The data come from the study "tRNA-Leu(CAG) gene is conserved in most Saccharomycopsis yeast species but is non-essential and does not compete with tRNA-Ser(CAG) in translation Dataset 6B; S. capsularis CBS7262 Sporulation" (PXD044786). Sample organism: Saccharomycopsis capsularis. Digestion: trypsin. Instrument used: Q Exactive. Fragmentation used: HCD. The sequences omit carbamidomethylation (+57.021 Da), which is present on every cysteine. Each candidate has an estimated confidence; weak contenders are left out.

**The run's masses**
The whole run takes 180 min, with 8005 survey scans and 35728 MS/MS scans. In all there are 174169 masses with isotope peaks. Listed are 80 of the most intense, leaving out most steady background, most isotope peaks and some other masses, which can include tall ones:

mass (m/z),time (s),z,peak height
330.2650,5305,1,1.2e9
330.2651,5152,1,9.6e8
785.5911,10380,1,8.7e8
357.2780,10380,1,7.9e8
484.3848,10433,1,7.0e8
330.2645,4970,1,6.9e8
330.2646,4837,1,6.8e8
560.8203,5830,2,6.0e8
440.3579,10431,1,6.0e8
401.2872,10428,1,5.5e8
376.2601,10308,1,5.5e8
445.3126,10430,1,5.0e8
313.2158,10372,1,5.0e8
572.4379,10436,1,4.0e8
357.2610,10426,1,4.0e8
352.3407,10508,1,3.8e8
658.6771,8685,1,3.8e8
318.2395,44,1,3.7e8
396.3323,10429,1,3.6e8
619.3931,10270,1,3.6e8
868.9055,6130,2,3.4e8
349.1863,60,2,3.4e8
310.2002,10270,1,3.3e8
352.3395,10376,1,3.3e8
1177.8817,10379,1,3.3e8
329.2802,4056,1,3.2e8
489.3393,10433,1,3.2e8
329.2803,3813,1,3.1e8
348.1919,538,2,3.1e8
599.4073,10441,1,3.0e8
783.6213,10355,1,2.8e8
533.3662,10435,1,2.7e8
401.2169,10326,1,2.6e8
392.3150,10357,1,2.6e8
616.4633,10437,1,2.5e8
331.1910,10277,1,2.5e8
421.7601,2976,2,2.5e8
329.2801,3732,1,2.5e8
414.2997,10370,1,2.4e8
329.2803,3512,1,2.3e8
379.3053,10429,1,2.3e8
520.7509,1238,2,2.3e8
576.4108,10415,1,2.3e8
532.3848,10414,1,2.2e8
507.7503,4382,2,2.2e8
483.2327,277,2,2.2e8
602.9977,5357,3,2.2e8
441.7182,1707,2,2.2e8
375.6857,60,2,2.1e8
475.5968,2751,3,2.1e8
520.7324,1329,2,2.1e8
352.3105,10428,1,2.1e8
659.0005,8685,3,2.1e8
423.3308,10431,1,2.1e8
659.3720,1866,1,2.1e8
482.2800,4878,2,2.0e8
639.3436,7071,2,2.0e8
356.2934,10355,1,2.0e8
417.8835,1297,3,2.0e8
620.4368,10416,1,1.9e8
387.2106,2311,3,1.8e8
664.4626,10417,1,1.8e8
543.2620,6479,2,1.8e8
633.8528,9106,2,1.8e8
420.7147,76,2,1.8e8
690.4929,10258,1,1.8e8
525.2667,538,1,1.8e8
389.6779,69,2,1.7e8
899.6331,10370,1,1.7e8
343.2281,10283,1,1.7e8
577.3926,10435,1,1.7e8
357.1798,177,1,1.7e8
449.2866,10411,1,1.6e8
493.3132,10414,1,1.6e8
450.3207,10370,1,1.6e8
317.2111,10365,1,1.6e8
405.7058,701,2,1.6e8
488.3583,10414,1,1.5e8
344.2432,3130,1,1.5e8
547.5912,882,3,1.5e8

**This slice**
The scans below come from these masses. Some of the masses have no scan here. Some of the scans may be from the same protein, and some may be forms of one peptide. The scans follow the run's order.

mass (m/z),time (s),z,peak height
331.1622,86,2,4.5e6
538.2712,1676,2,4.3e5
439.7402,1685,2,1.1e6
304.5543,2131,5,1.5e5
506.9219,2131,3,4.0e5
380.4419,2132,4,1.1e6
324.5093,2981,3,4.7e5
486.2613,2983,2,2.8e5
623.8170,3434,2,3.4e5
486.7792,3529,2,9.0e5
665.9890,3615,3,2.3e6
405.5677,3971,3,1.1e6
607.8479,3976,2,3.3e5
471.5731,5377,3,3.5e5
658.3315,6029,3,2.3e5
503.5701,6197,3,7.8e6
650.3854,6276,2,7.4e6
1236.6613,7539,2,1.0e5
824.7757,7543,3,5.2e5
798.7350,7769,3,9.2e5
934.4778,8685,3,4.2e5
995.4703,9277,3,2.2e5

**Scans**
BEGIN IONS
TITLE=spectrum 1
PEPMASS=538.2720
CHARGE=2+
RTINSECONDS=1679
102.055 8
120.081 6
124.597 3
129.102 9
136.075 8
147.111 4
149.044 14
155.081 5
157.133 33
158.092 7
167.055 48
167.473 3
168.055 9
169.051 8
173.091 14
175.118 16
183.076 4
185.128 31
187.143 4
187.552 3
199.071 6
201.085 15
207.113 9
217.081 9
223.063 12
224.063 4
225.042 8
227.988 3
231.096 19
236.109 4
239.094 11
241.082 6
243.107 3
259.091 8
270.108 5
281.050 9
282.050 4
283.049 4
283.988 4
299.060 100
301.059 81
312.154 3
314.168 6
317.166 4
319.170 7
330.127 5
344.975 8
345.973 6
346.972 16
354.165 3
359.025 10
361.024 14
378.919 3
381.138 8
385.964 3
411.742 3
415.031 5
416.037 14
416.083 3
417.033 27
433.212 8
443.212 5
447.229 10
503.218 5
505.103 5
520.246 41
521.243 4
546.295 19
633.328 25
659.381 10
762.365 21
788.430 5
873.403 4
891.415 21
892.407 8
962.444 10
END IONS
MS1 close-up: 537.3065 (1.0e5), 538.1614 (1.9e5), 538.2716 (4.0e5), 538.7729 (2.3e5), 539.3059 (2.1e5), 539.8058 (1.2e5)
Fragment assignments:
mz,ion
102.055,imm E
129.102,y1-H2O+
147.111,y1+
157.133,a2+
185.128,b2+
314.168,b3+
317.166,y5++
443.212,b4+
633.328,y5+
762.365,y6+
873.403,y7-H2O+
891.415,y7+
962.444,y8+
Proposed peptide: IAEEKQDDK
Probability: 0.90

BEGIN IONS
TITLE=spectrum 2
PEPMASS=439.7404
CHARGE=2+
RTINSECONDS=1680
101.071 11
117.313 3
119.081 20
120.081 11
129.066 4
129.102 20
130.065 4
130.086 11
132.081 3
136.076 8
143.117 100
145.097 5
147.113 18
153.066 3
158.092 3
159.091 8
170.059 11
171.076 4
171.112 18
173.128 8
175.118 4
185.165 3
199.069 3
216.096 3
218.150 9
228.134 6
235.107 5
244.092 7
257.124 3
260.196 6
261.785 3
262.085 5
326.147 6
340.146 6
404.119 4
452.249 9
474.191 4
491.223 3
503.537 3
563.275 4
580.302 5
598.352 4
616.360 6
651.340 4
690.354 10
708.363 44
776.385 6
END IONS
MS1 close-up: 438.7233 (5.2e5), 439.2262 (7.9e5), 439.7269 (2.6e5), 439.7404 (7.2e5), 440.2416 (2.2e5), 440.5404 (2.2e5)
Fragment assignments:
mz,ion
101.071,imm Q
120.081,imm F
129.066,GA internal
129.102,y1-H2O+
130.086,y1-NH3+
143.117,a2+
147.113,y1+
171.112,b2+
216.096,QS internal
218.150,y2+
228.134,b3+
235.107,SF internal
257.124,GAQ internal
452.249,y4+
563.275,y5-NH3+
580.302,y5+
651.340,y6+
690.354,y7-H2O+
708.363,y7+
Proposed peptide: AVGAQSFAK
Probability: 0.99

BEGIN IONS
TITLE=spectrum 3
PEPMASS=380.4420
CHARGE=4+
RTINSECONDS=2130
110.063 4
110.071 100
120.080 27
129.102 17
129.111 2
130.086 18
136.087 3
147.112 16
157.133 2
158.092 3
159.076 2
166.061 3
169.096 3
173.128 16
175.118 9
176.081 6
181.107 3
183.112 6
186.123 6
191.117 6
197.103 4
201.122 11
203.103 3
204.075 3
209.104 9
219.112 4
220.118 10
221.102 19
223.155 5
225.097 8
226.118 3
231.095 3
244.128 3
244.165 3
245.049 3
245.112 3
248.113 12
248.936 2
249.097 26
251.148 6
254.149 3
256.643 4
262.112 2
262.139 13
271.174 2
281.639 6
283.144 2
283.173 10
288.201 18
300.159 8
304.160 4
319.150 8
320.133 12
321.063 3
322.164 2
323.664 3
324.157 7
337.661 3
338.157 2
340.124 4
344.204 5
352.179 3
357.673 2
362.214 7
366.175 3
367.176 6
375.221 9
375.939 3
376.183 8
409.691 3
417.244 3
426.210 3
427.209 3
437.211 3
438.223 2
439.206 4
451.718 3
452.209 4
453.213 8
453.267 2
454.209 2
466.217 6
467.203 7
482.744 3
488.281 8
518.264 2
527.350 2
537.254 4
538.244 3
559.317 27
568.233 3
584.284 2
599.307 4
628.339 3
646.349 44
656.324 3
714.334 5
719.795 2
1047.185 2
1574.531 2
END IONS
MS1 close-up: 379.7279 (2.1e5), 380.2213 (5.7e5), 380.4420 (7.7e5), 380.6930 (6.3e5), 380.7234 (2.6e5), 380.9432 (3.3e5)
Fragment assignments:
mz,ion
110.071,imm H
120.080,imm F
129.102,y1-H2O+
130.086,y1-NH3+
147.112,y1+
181.107,HA-CO internal
191.117,AF-CO internal
197.103,SH-CO internal
209.104,HA internal
219.112,AF internal
223.155,HI-CO internal
225.097,SH internal
244.128,y2-H2O+
245.112,y2-NH3+
248.113,b2-H2O+
249.097,b2-NH3+
251.148,HI internal
256.643,y4++
262.139,y2+
300.159,y5++
319.150,b3-H2O+
320.133,b3-NH3+
322.164,y8+++
337.661,b6-H2O++
340.124,DSH internal
357.673,y6++
366.175,HID internal
375.221,y3+
375.939,parent-H2O++++
376.183,parent-NH3++++
427.209,HAFA internal
437.211,AHID internal
451.718,b8-H2O++
452.209,b8-NH3++
466.217,b4-H2O+
467.203,b4-NH3+
482.744,y8++
518.264,y9++
537.254,b5-H2O+
599.307,y5+
714.334,y6+
Proposed peptide: QHAFAHIDSHLDK
Probability: 0.99

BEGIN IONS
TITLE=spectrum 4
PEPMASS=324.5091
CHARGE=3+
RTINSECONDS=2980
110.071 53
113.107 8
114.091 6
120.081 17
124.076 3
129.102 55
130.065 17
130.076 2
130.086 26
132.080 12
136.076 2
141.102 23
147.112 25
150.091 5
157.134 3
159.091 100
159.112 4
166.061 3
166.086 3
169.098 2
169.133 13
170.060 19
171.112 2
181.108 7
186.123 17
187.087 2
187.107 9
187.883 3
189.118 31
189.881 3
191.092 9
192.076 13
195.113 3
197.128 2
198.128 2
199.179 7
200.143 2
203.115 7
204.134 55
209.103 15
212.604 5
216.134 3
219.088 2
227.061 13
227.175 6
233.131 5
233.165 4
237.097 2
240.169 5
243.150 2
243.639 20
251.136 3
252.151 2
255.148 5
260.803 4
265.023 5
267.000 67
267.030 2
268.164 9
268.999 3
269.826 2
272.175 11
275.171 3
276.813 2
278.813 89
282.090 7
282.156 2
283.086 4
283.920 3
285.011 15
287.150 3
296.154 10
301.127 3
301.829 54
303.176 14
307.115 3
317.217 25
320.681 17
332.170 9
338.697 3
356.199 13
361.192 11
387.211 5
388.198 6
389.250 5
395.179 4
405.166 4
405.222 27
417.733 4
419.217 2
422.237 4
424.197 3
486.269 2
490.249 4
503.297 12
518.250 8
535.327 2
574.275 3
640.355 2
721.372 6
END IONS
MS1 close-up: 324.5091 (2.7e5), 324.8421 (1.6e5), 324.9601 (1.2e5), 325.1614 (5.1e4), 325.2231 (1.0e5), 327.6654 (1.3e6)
Fragment assignments:
mz,ion
110.071,imm H
129.102,y1-H2O+
130.086,y1-NH3+
147.112,y1+
159.091,imm W
159.112,y3++
186.123,y2-H2O+
187.107,y2-NH3+
197.128,b2-CH4SO+
204.134,y2+
233.131,a2+
243.639,y4-NH3++
252.151,y4++
268.164,b3-CH4SO+
303.176,parent-CH4SO+++
317.217,y3+
320.681,y5++
356.199,y6++
395.179,AHW internal
405.222,b4-CH4SO+
486.269,y4-NH3+
503.297,y4+
640.355,y5+
Proposed peptide: M[Oxidation]IAHWLGK
Probability: 0.99

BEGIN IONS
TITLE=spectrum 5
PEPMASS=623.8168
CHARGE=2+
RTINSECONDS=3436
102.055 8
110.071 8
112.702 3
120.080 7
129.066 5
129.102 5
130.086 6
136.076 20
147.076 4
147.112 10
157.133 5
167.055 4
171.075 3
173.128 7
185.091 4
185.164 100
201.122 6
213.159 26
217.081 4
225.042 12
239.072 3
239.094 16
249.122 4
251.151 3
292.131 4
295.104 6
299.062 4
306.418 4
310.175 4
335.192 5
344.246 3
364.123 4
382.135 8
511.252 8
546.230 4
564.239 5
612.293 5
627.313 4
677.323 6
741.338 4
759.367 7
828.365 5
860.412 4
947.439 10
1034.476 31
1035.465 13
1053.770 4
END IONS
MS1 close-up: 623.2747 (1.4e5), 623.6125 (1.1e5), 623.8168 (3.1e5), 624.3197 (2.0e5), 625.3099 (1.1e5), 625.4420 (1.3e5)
Fragment assignments: -
Proposed peptide: no confident match

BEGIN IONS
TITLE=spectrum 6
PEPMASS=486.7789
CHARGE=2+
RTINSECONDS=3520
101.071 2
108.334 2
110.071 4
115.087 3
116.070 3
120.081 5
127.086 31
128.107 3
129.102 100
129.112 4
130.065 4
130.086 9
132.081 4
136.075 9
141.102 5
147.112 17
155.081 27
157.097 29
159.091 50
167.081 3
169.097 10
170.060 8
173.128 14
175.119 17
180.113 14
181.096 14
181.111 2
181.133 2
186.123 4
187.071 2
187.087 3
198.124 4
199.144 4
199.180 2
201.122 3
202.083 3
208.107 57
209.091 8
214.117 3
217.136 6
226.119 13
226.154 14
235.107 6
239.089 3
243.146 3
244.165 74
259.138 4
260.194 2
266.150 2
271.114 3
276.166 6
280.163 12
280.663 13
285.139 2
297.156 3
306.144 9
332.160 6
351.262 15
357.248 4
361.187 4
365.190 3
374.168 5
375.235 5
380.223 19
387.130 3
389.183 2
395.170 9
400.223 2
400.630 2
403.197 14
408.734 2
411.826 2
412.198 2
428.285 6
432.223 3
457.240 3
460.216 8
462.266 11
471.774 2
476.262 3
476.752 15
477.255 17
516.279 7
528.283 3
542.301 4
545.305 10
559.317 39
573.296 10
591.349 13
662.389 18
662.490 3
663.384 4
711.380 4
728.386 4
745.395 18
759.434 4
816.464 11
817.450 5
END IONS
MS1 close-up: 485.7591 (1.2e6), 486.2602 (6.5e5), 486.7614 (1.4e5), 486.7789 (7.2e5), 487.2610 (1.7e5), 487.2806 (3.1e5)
Fragment assignments:
mz,ion
129.102,a2+
130.086,y1-NH3+
136.075,imm Y
147.112,y1+
157.097,b2+
186.123,a3+
214.117,b3+
226.119,GPA internal
226.154,y2-H2O+
244.165,y2+
306.144,AYA internal
332.160,PAY internal
357.248,y3+
380.223,y7++
389.183,GPAY internal
400.223,y8-NH3++
403.197,PAYA internal
408.734,y8++
428.285,y4+
516.279,PAYAI internal
591.349,y5+
662.389,y6+
711.380,b8-H2O+
759.434,y7+
816.464,y8+
Proposed peptide: GVGPAYAIPK
Probability: 0.99

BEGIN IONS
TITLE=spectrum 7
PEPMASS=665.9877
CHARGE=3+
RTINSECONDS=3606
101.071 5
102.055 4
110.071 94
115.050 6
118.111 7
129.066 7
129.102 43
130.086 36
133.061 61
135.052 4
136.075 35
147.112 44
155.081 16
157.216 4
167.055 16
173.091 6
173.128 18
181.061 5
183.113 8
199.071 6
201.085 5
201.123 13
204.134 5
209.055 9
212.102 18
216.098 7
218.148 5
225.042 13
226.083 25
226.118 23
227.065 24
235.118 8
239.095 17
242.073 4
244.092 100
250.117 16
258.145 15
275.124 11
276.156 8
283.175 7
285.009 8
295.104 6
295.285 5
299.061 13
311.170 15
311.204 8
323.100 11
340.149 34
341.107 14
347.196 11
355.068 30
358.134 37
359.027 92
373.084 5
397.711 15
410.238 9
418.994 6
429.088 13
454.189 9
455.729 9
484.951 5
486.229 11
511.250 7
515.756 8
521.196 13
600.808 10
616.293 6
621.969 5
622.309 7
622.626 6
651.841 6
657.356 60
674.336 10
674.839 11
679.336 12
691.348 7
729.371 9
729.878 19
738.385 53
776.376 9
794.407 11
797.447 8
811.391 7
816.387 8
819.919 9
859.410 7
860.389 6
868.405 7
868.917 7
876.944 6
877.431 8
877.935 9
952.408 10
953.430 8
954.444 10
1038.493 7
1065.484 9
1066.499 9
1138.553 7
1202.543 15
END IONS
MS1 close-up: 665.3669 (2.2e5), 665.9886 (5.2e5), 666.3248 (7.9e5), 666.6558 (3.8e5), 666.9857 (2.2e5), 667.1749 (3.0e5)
Fragment assignments: -
Proposed peptide: unassigned

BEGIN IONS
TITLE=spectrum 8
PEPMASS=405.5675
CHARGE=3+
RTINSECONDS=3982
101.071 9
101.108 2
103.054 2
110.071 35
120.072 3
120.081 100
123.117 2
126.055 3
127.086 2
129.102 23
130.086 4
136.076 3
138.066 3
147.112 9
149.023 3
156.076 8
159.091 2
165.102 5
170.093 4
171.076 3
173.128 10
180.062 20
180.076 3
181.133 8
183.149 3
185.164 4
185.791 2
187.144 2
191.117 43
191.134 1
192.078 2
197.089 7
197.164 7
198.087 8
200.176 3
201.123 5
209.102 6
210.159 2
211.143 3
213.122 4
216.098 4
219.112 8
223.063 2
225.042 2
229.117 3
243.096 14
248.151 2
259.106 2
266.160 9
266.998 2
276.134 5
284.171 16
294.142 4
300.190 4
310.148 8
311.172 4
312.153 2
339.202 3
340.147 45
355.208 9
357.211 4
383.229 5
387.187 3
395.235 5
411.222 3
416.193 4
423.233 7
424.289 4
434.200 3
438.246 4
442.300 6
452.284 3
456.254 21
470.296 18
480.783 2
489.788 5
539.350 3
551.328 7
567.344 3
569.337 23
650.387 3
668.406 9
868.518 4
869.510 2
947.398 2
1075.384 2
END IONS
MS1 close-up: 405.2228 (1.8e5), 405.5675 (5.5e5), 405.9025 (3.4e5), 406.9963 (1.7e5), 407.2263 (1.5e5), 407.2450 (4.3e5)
Fragment assignments:
mz,ion
101.071,imm Q
101.108,imm K
110.071,imm H
120.081,imm F
129.102,y1-H2O+
130.086,y1-NH3+
147.112,y1+
173.128,SL-CO internal
191.117,a2+
198.087,QS-H2O internal
201.123,SL internal
209.102,AH internal
216.098,QS internal
219.112,b2+
266.160,y2-H2O+
276.134,FQ internal
284.171,y2+
300.190,SLV internal
310.148,TAH internal
355.208,y3+
416.193,b4-H2O+
423.233,LTAH internal
434.200,b4+
438.246,y4-H2O+
456.254,y4+
489.788,y9-H2O++
551.328,y5-H2O+
569.337,y5+
668.406,y6+
868.518,y8+
Proposed peptide: AFQSLVLTAHK
Probability: 0.99

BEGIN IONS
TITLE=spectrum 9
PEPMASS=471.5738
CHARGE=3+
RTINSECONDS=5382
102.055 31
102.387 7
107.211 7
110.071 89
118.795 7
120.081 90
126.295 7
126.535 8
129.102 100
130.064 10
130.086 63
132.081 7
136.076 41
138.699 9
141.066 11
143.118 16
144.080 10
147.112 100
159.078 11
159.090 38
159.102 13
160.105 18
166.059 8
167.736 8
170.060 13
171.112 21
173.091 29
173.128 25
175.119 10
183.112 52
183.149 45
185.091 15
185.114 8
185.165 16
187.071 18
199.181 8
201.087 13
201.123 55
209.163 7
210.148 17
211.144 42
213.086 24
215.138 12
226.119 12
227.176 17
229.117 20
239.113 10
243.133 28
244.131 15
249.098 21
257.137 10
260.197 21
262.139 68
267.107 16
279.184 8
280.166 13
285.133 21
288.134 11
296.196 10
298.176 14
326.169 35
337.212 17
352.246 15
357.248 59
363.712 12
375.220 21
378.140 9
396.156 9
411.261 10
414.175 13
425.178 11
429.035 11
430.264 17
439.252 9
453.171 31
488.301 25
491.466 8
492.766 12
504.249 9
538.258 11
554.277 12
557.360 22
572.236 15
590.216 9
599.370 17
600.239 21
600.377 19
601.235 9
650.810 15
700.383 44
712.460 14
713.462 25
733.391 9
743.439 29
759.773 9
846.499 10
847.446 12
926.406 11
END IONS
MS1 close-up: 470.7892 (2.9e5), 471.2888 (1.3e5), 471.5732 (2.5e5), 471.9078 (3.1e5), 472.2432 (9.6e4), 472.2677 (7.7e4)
Fragment assignments:
mz,ion
102.055,imm E
110.071,imm H
120.081,imm F
129.102,y1-H2O+
130.086,y1-NH3+
143.118,a2+
147.112,y1+
171.112,b2+
244.131,y2-H2O+
262.139,y2+
326.169,PDL internal
375.220,y3+
414.175,EHF internal
439.252,PDLI internal
453.171,GEEH internal
488.301,y4+
492.766,y8++
554.277,PDLID internal
700.383,y6+
847.446,y7+
Proposed peptide: LGEEHFPDLIDK
Probability: 0.98

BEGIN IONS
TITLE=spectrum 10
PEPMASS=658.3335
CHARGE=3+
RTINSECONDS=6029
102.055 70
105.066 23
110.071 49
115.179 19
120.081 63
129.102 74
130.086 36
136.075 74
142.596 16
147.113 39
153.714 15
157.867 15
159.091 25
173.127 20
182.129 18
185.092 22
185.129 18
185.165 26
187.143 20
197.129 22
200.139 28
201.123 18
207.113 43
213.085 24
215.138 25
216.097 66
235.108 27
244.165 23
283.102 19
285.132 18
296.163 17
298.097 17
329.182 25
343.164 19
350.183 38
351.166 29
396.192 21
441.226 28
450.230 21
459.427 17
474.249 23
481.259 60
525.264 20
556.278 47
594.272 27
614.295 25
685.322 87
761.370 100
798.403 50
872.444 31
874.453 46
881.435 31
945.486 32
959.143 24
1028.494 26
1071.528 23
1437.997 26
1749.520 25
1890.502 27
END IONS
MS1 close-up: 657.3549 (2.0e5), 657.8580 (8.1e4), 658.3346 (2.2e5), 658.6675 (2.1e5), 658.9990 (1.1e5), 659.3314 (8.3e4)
Fragment assignments: -
Proposed peptide: not identified

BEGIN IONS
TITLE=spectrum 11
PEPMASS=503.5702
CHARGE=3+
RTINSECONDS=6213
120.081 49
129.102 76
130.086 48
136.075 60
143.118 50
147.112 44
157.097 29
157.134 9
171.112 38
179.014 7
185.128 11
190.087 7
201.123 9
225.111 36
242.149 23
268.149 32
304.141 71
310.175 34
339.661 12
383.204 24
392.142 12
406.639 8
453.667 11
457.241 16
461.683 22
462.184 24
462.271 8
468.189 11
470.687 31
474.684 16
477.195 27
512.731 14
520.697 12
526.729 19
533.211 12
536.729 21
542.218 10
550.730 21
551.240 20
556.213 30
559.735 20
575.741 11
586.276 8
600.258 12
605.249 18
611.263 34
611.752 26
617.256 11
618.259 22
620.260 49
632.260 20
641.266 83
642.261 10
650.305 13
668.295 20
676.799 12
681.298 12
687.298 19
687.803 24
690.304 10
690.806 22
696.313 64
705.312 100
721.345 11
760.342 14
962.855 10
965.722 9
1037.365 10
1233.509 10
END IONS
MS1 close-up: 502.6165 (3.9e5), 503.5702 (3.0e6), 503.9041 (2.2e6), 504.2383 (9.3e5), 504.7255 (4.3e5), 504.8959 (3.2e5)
Fragment assignments:
mz,ion
129.102,y1-H2O+
130.086,y1-NH3+
136.075,imm Y
147.112,y1+
310.175,y2+
600.258,b10++
605.249,y4+
690.806,y11++
Proposed peptide: KGEILESM[Oxidation]EKYK and a calcium ion in place of two protons (+37.947 Da), position not fixed by the fragments
Probability: 0.35
Could also be: GLKAM[Oxidation]SRYDCYK via the M+1 peak, probability 0.15
More than one sequence is compatible with the scan.

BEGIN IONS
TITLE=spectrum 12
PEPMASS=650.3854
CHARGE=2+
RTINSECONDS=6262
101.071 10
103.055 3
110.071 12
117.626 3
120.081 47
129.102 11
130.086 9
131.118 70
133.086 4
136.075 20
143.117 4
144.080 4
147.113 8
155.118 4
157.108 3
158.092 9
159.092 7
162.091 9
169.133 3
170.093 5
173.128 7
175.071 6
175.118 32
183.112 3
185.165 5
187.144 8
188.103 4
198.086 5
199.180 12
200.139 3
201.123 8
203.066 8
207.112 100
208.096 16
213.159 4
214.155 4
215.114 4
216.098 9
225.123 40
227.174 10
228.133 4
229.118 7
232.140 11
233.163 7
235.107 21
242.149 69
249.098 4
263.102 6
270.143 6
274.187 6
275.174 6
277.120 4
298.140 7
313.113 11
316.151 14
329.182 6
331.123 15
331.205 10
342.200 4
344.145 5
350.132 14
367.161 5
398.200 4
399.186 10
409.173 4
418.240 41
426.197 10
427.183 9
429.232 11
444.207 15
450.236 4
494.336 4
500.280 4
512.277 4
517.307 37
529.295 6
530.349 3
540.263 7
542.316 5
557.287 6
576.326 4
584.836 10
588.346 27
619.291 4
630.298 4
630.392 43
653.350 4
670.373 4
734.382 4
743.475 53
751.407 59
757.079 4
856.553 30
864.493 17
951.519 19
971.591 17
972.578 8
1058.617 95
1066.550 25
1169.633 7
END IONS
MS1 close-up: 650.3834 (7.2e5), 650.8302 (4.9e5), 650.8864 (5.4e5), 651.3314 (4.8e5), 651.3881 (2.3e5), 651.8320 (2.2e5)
Fragment assignments:
mz,ion
157.108,y1-H2O+
158.092,y1-NH3+
159.092,imm W
175.118,y1+
200.139,a2+
228.133,b2+
298.140,b3-NH3+
426.197,b4-H2O+
427.183,b4-NH3+
444.207,b4+
500.280,y3-NH3+
517.307,y3+
529.295,a5+
540.263,b5-NH3+
557.287,b5+
584.836,y9-NH3++
630.392,y4+
653.350,b6-NH3+
670.373,b6+
743.475,y5+
856.553,y6+
951.519,b8-H2O+
Proposed peptide: NISEILIWRR
Probability: 0.55

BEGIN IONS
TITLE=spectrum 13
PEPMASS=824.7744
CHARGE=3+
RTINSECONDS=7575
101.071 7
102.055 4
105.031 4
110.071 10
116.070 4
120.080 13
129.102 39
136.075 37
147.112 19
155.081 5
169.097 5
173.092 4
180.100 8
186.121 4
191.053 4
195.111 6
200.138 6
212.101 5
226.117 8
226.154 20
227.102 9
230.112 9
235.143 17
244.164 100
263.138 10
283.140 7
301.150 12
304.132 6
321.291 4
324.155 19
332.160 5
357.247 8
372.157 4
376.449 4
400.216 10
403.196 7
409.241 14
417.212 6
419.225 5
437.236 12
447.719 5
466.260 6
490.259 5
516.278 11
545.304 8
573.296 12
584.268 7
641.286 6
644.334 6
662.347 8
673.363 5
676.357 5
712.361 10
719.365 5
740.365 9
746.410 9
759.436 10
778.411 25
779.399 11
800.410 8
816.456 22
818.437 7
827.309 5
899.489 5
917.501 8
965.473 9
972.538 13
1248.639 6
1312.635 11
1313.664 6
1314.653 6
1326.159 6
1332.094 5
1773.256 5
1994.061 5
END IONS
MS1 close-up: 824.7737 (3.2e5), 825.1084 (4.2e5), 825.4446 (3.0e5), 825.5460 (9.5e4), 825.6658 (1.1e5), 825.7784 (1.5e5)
Against scan 6, the neutral mass is about 1499.76 Da heavier. Shared peaks include scan 6's y1+, y2+, y3+, y7+ and y8+.
Fragment assignments:
mz,ion
101.071,imm Q
102.055,imm E
129.102,y1-H2O+
136.075,imm Y
147.112,y1+
226.117,GPA internal
226.154,y2-H2O+
235.143,a2+
244.164,y2+
263.138,b2+
324.155,PPE internal
332.160,b3-H2O+
357.247,y3+
400.216,y8-NH3++
403.196,PAYA internal
419.225,AYAI internal
437.236,PPEI internal
516.278,PAYAI internal
673.363,y13++
759.436,y7+
816.456,y8+
972.538,y10+
Proposed peptide: YVSTQVVGVPPEIMGVGPAYAIPK
Probability: 0.90

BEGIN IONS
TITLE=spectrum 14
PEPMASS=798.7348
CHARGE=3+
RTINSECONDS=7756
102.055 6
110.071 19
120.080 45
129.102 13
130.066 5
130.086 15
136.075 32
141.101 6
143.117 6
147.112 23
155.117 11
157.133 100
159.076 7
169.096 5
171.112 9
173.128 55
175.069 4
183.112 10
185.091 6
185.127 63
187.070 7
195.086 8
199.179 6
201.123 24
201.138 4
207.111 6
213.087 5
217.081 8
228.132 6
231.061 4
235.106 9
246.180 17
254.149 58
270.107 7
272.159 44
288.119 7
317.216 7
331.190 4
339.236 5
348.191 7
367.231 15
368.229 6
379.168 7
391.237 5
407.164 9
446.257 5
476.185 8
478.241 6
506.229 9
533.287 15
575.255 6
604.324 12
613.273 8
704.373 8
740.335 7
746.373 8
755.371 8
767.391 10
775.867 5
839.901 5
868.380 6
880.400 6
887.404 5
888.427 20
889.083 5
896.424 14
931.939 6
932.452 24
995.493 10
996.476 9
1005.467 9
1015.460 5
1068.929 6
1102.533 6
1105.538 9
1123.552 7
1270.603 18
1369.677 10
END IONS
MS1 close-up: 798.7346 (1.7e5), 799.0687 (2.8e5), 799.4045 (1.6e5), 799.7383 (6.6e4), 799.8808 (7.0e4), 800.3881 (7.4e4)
Fragment assignments:
mz,ion
102.055,imm E
110.071,imm H
120.080,imm F
129.102,y1-H2O+
130.086,y1-NH3+
136.075,imm Y
143.117,AV-CO internal
147.112,y1+
157.133,a2+
159.076,AS internal
171.112,AV internal
173.128,LS-CO internal
183.112,LS-H2O internal
185.091,SP internal
185.127,b2+
195.086,GH internal
201.123,LS internal
207.111,FS-CO internal
213.087,PD internal
217.081,SE internal
228.132,QV internal
235.106,FS internal
246.180,y2+
254.149,b3-H2O+
270.107,PDG internal
272.159,b3+
288.119,ASE internal
317.216,y3+
348.191,SIF internal
367.231,b4-H2O+
407.164,PDGH internal
446.257,y4+
506.229,PDGHV internal
533.287,y5+
604.324,y6+
767.391,y7+
839.901,y15++
887.404,b16-NH3++
888.427,y16++
896.424,y8+
931.939,y17++
995.493,y9+
996.476,y18-H2O++
1005.467,y18++
1105.538,y20++
1123.552,y10+
1270.603,y11+
1369.677,y12+
Proposed peptide: ALSIFSPDGHVFQVEYASEAVK
Probability: 0.99

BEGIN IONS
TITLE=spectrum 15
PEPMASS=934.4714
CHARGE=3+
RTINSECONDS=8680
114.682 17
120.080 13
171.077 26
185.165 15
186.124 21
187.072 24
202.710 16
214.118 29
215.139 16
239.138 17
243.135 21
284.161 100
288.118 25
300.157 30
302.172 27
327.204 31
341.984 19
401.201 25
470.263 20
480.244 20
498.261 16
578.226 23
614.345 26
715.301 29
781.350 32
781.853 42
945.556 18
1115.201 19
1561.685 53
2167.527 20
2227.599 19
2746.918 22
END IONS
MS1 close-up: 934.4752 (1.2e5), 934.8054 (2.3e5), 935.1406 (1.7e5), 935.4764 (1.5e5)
Fragment assignments:
mz,ion
171.077,b2-H2O+
186.124,VN-CO internal
187.072,GE internal
214.118,VN internal
215.139,TL internal
284.161,b3-H2O+
288.118,TGE internal
302.172,b3+
401.201,LTGE internal
498.261,b5-NH3+
578.226,y4+
614.345,b6+
715.301,y5+
781.350,y13++
781.853,y13++ isotope
1561.685,y13+
Proposed peptide: STLVNVLTGELLPTTGEVYVHENCR
Probability: 0.60

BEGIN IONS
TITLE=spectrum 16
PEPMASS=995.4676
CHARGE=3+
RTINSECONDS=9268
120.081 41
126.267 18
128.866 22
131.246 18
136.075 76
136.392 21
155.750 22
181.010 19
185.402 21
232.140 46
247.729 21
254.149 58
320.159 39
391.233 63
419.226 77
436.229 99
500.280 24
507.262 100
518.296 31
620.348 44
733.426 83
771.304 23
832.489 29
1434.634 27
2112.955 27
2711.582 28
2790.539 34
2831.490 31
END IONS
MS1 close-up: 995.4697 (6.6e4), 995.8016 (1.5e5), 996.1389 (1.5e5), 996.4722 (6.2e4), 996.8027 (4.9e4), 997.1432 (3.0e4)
Fragment assignments:
mz,ion
120.081,imm F
136.075,imm Y
232.140,y2+
254.149,b3-H2O+
320.159,TAF internal
391.233,a4+
419.226,b4+
436.229,y4+
500.280,b5-H2O+
507.262,y5+
518.296,b5+
620.348,y6+
733.426,y7+
832.489,y8+
1434.634,b13-NH3+
Proposed peptide: VTAFVPNDGCLNYVDENDEVLLAGFGR
Probability: 0.90

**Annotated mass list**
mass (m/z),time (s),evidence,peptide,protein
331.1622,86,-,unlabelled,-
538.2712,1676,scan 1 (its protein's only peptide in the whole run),IAEEKQDDK,Wings apart-like protein C-terminal domain-containing protein (A0AAV5QH23) (rests on one peptide)
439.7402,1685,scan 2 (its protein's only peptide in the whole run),AVGAQSFAK,Kap123 protein (A0AAV5QFI1) (rests on one peptide)
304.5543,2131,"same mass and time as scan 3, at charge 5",QHAFAHIDSHLDK,Translation elongation factor EF-3 (A0AAV5QDZ7)
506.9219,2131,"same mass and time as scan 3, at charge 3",QHAFAHIDSHLDK,Translation elongation factor EF-3 (A0AAV5QDZ7)
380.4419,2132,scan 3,QHAFAHIDSHLDK,Translation elongation factor EF-3 (A0AAV5QDZ7)
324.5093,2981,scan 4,M[Oxidation]IAHWLGK,Aminopeptidase (A0AAV5QRS4)
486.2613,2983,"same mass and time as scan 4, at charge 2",M[Oxidation]IAHWLGK,Aminopeptidase (A0AAV5QRS4)
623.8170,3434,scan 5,unlabelled,-
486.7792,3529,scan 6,GVGPAYAIPK,acetyl-CoA C-acyltransferase (A0AAV5QKT3)
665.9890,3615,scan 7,unlabelled,-
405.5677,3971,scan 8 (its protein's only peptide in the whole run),AFQSLVLTAHK,calcium/calmodulin-dependent protein kinase (A0AAV5QEM7) (rests on one peptide)
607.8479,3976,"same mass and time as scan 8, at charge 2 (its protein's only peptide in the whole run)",AFQSLVLTAHK,calcium/calmodulin-dependent protein kinase (A0AAV5QEM7) (rests on one peptide)
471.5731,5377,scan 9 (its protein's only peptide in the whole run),LGEEHFPDLIDK,Gcn1 protein (A0AAV5QFE7) (rests on one peptide)
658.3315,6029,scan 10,unlabelled,-
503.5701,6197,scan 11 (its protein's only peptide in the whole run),"KGEILESM[Oxidation]EKYK, carrying a calcium ion in place of two protons (+37.947 Da) at an undetermined site (only a guess)","Swa2 protein (A0AAV5QHM4), if the peptide is right (rests on one peptide)"
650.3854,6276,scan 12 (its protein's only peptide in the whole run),NISEILIWRR (uncertain),"Nup133 protein (A0AAV5QGW2), if the peptide is right (rests on one peptide)"
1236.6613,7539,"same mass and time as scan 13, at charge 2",YVSTQVVGVPPEIMGVGPAYAIPK,acetyl-CoA C-acyltransferase (A0AAV5QKT3)
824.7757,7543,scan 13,YVSTQVVGVPPEIMGVGPAYAIPK,acetyl-CoA C-acyltransferase (A0AAV5QKT3)
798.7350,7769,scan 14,ALSIFSPDGHVFQVEYASEAVK,Proteasome core particle subunit alpha 4 (A0AAV5QJV1)
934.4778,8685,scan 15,STLVNVLTGELLPTTGEVYVHENCR (uncertain),"Translation elongation factor EF-3 (A0AAV5QDZ7), if the peptide is right"
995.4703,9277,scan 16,VTAFVPNDGCLNYVDENDEVLLAGFGR,Ribosomal 40S subunit protein S23A (A0AAV5QMS8)

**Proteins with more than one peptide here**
- Scans 6 and 13: 2 peptides of acetyl-CoA C-acyltransferase (DASC09_025160, A0AAV5QKT3, Saccharomycopsis crataegensis). These scans cover residues 288-311 of its 403 residues.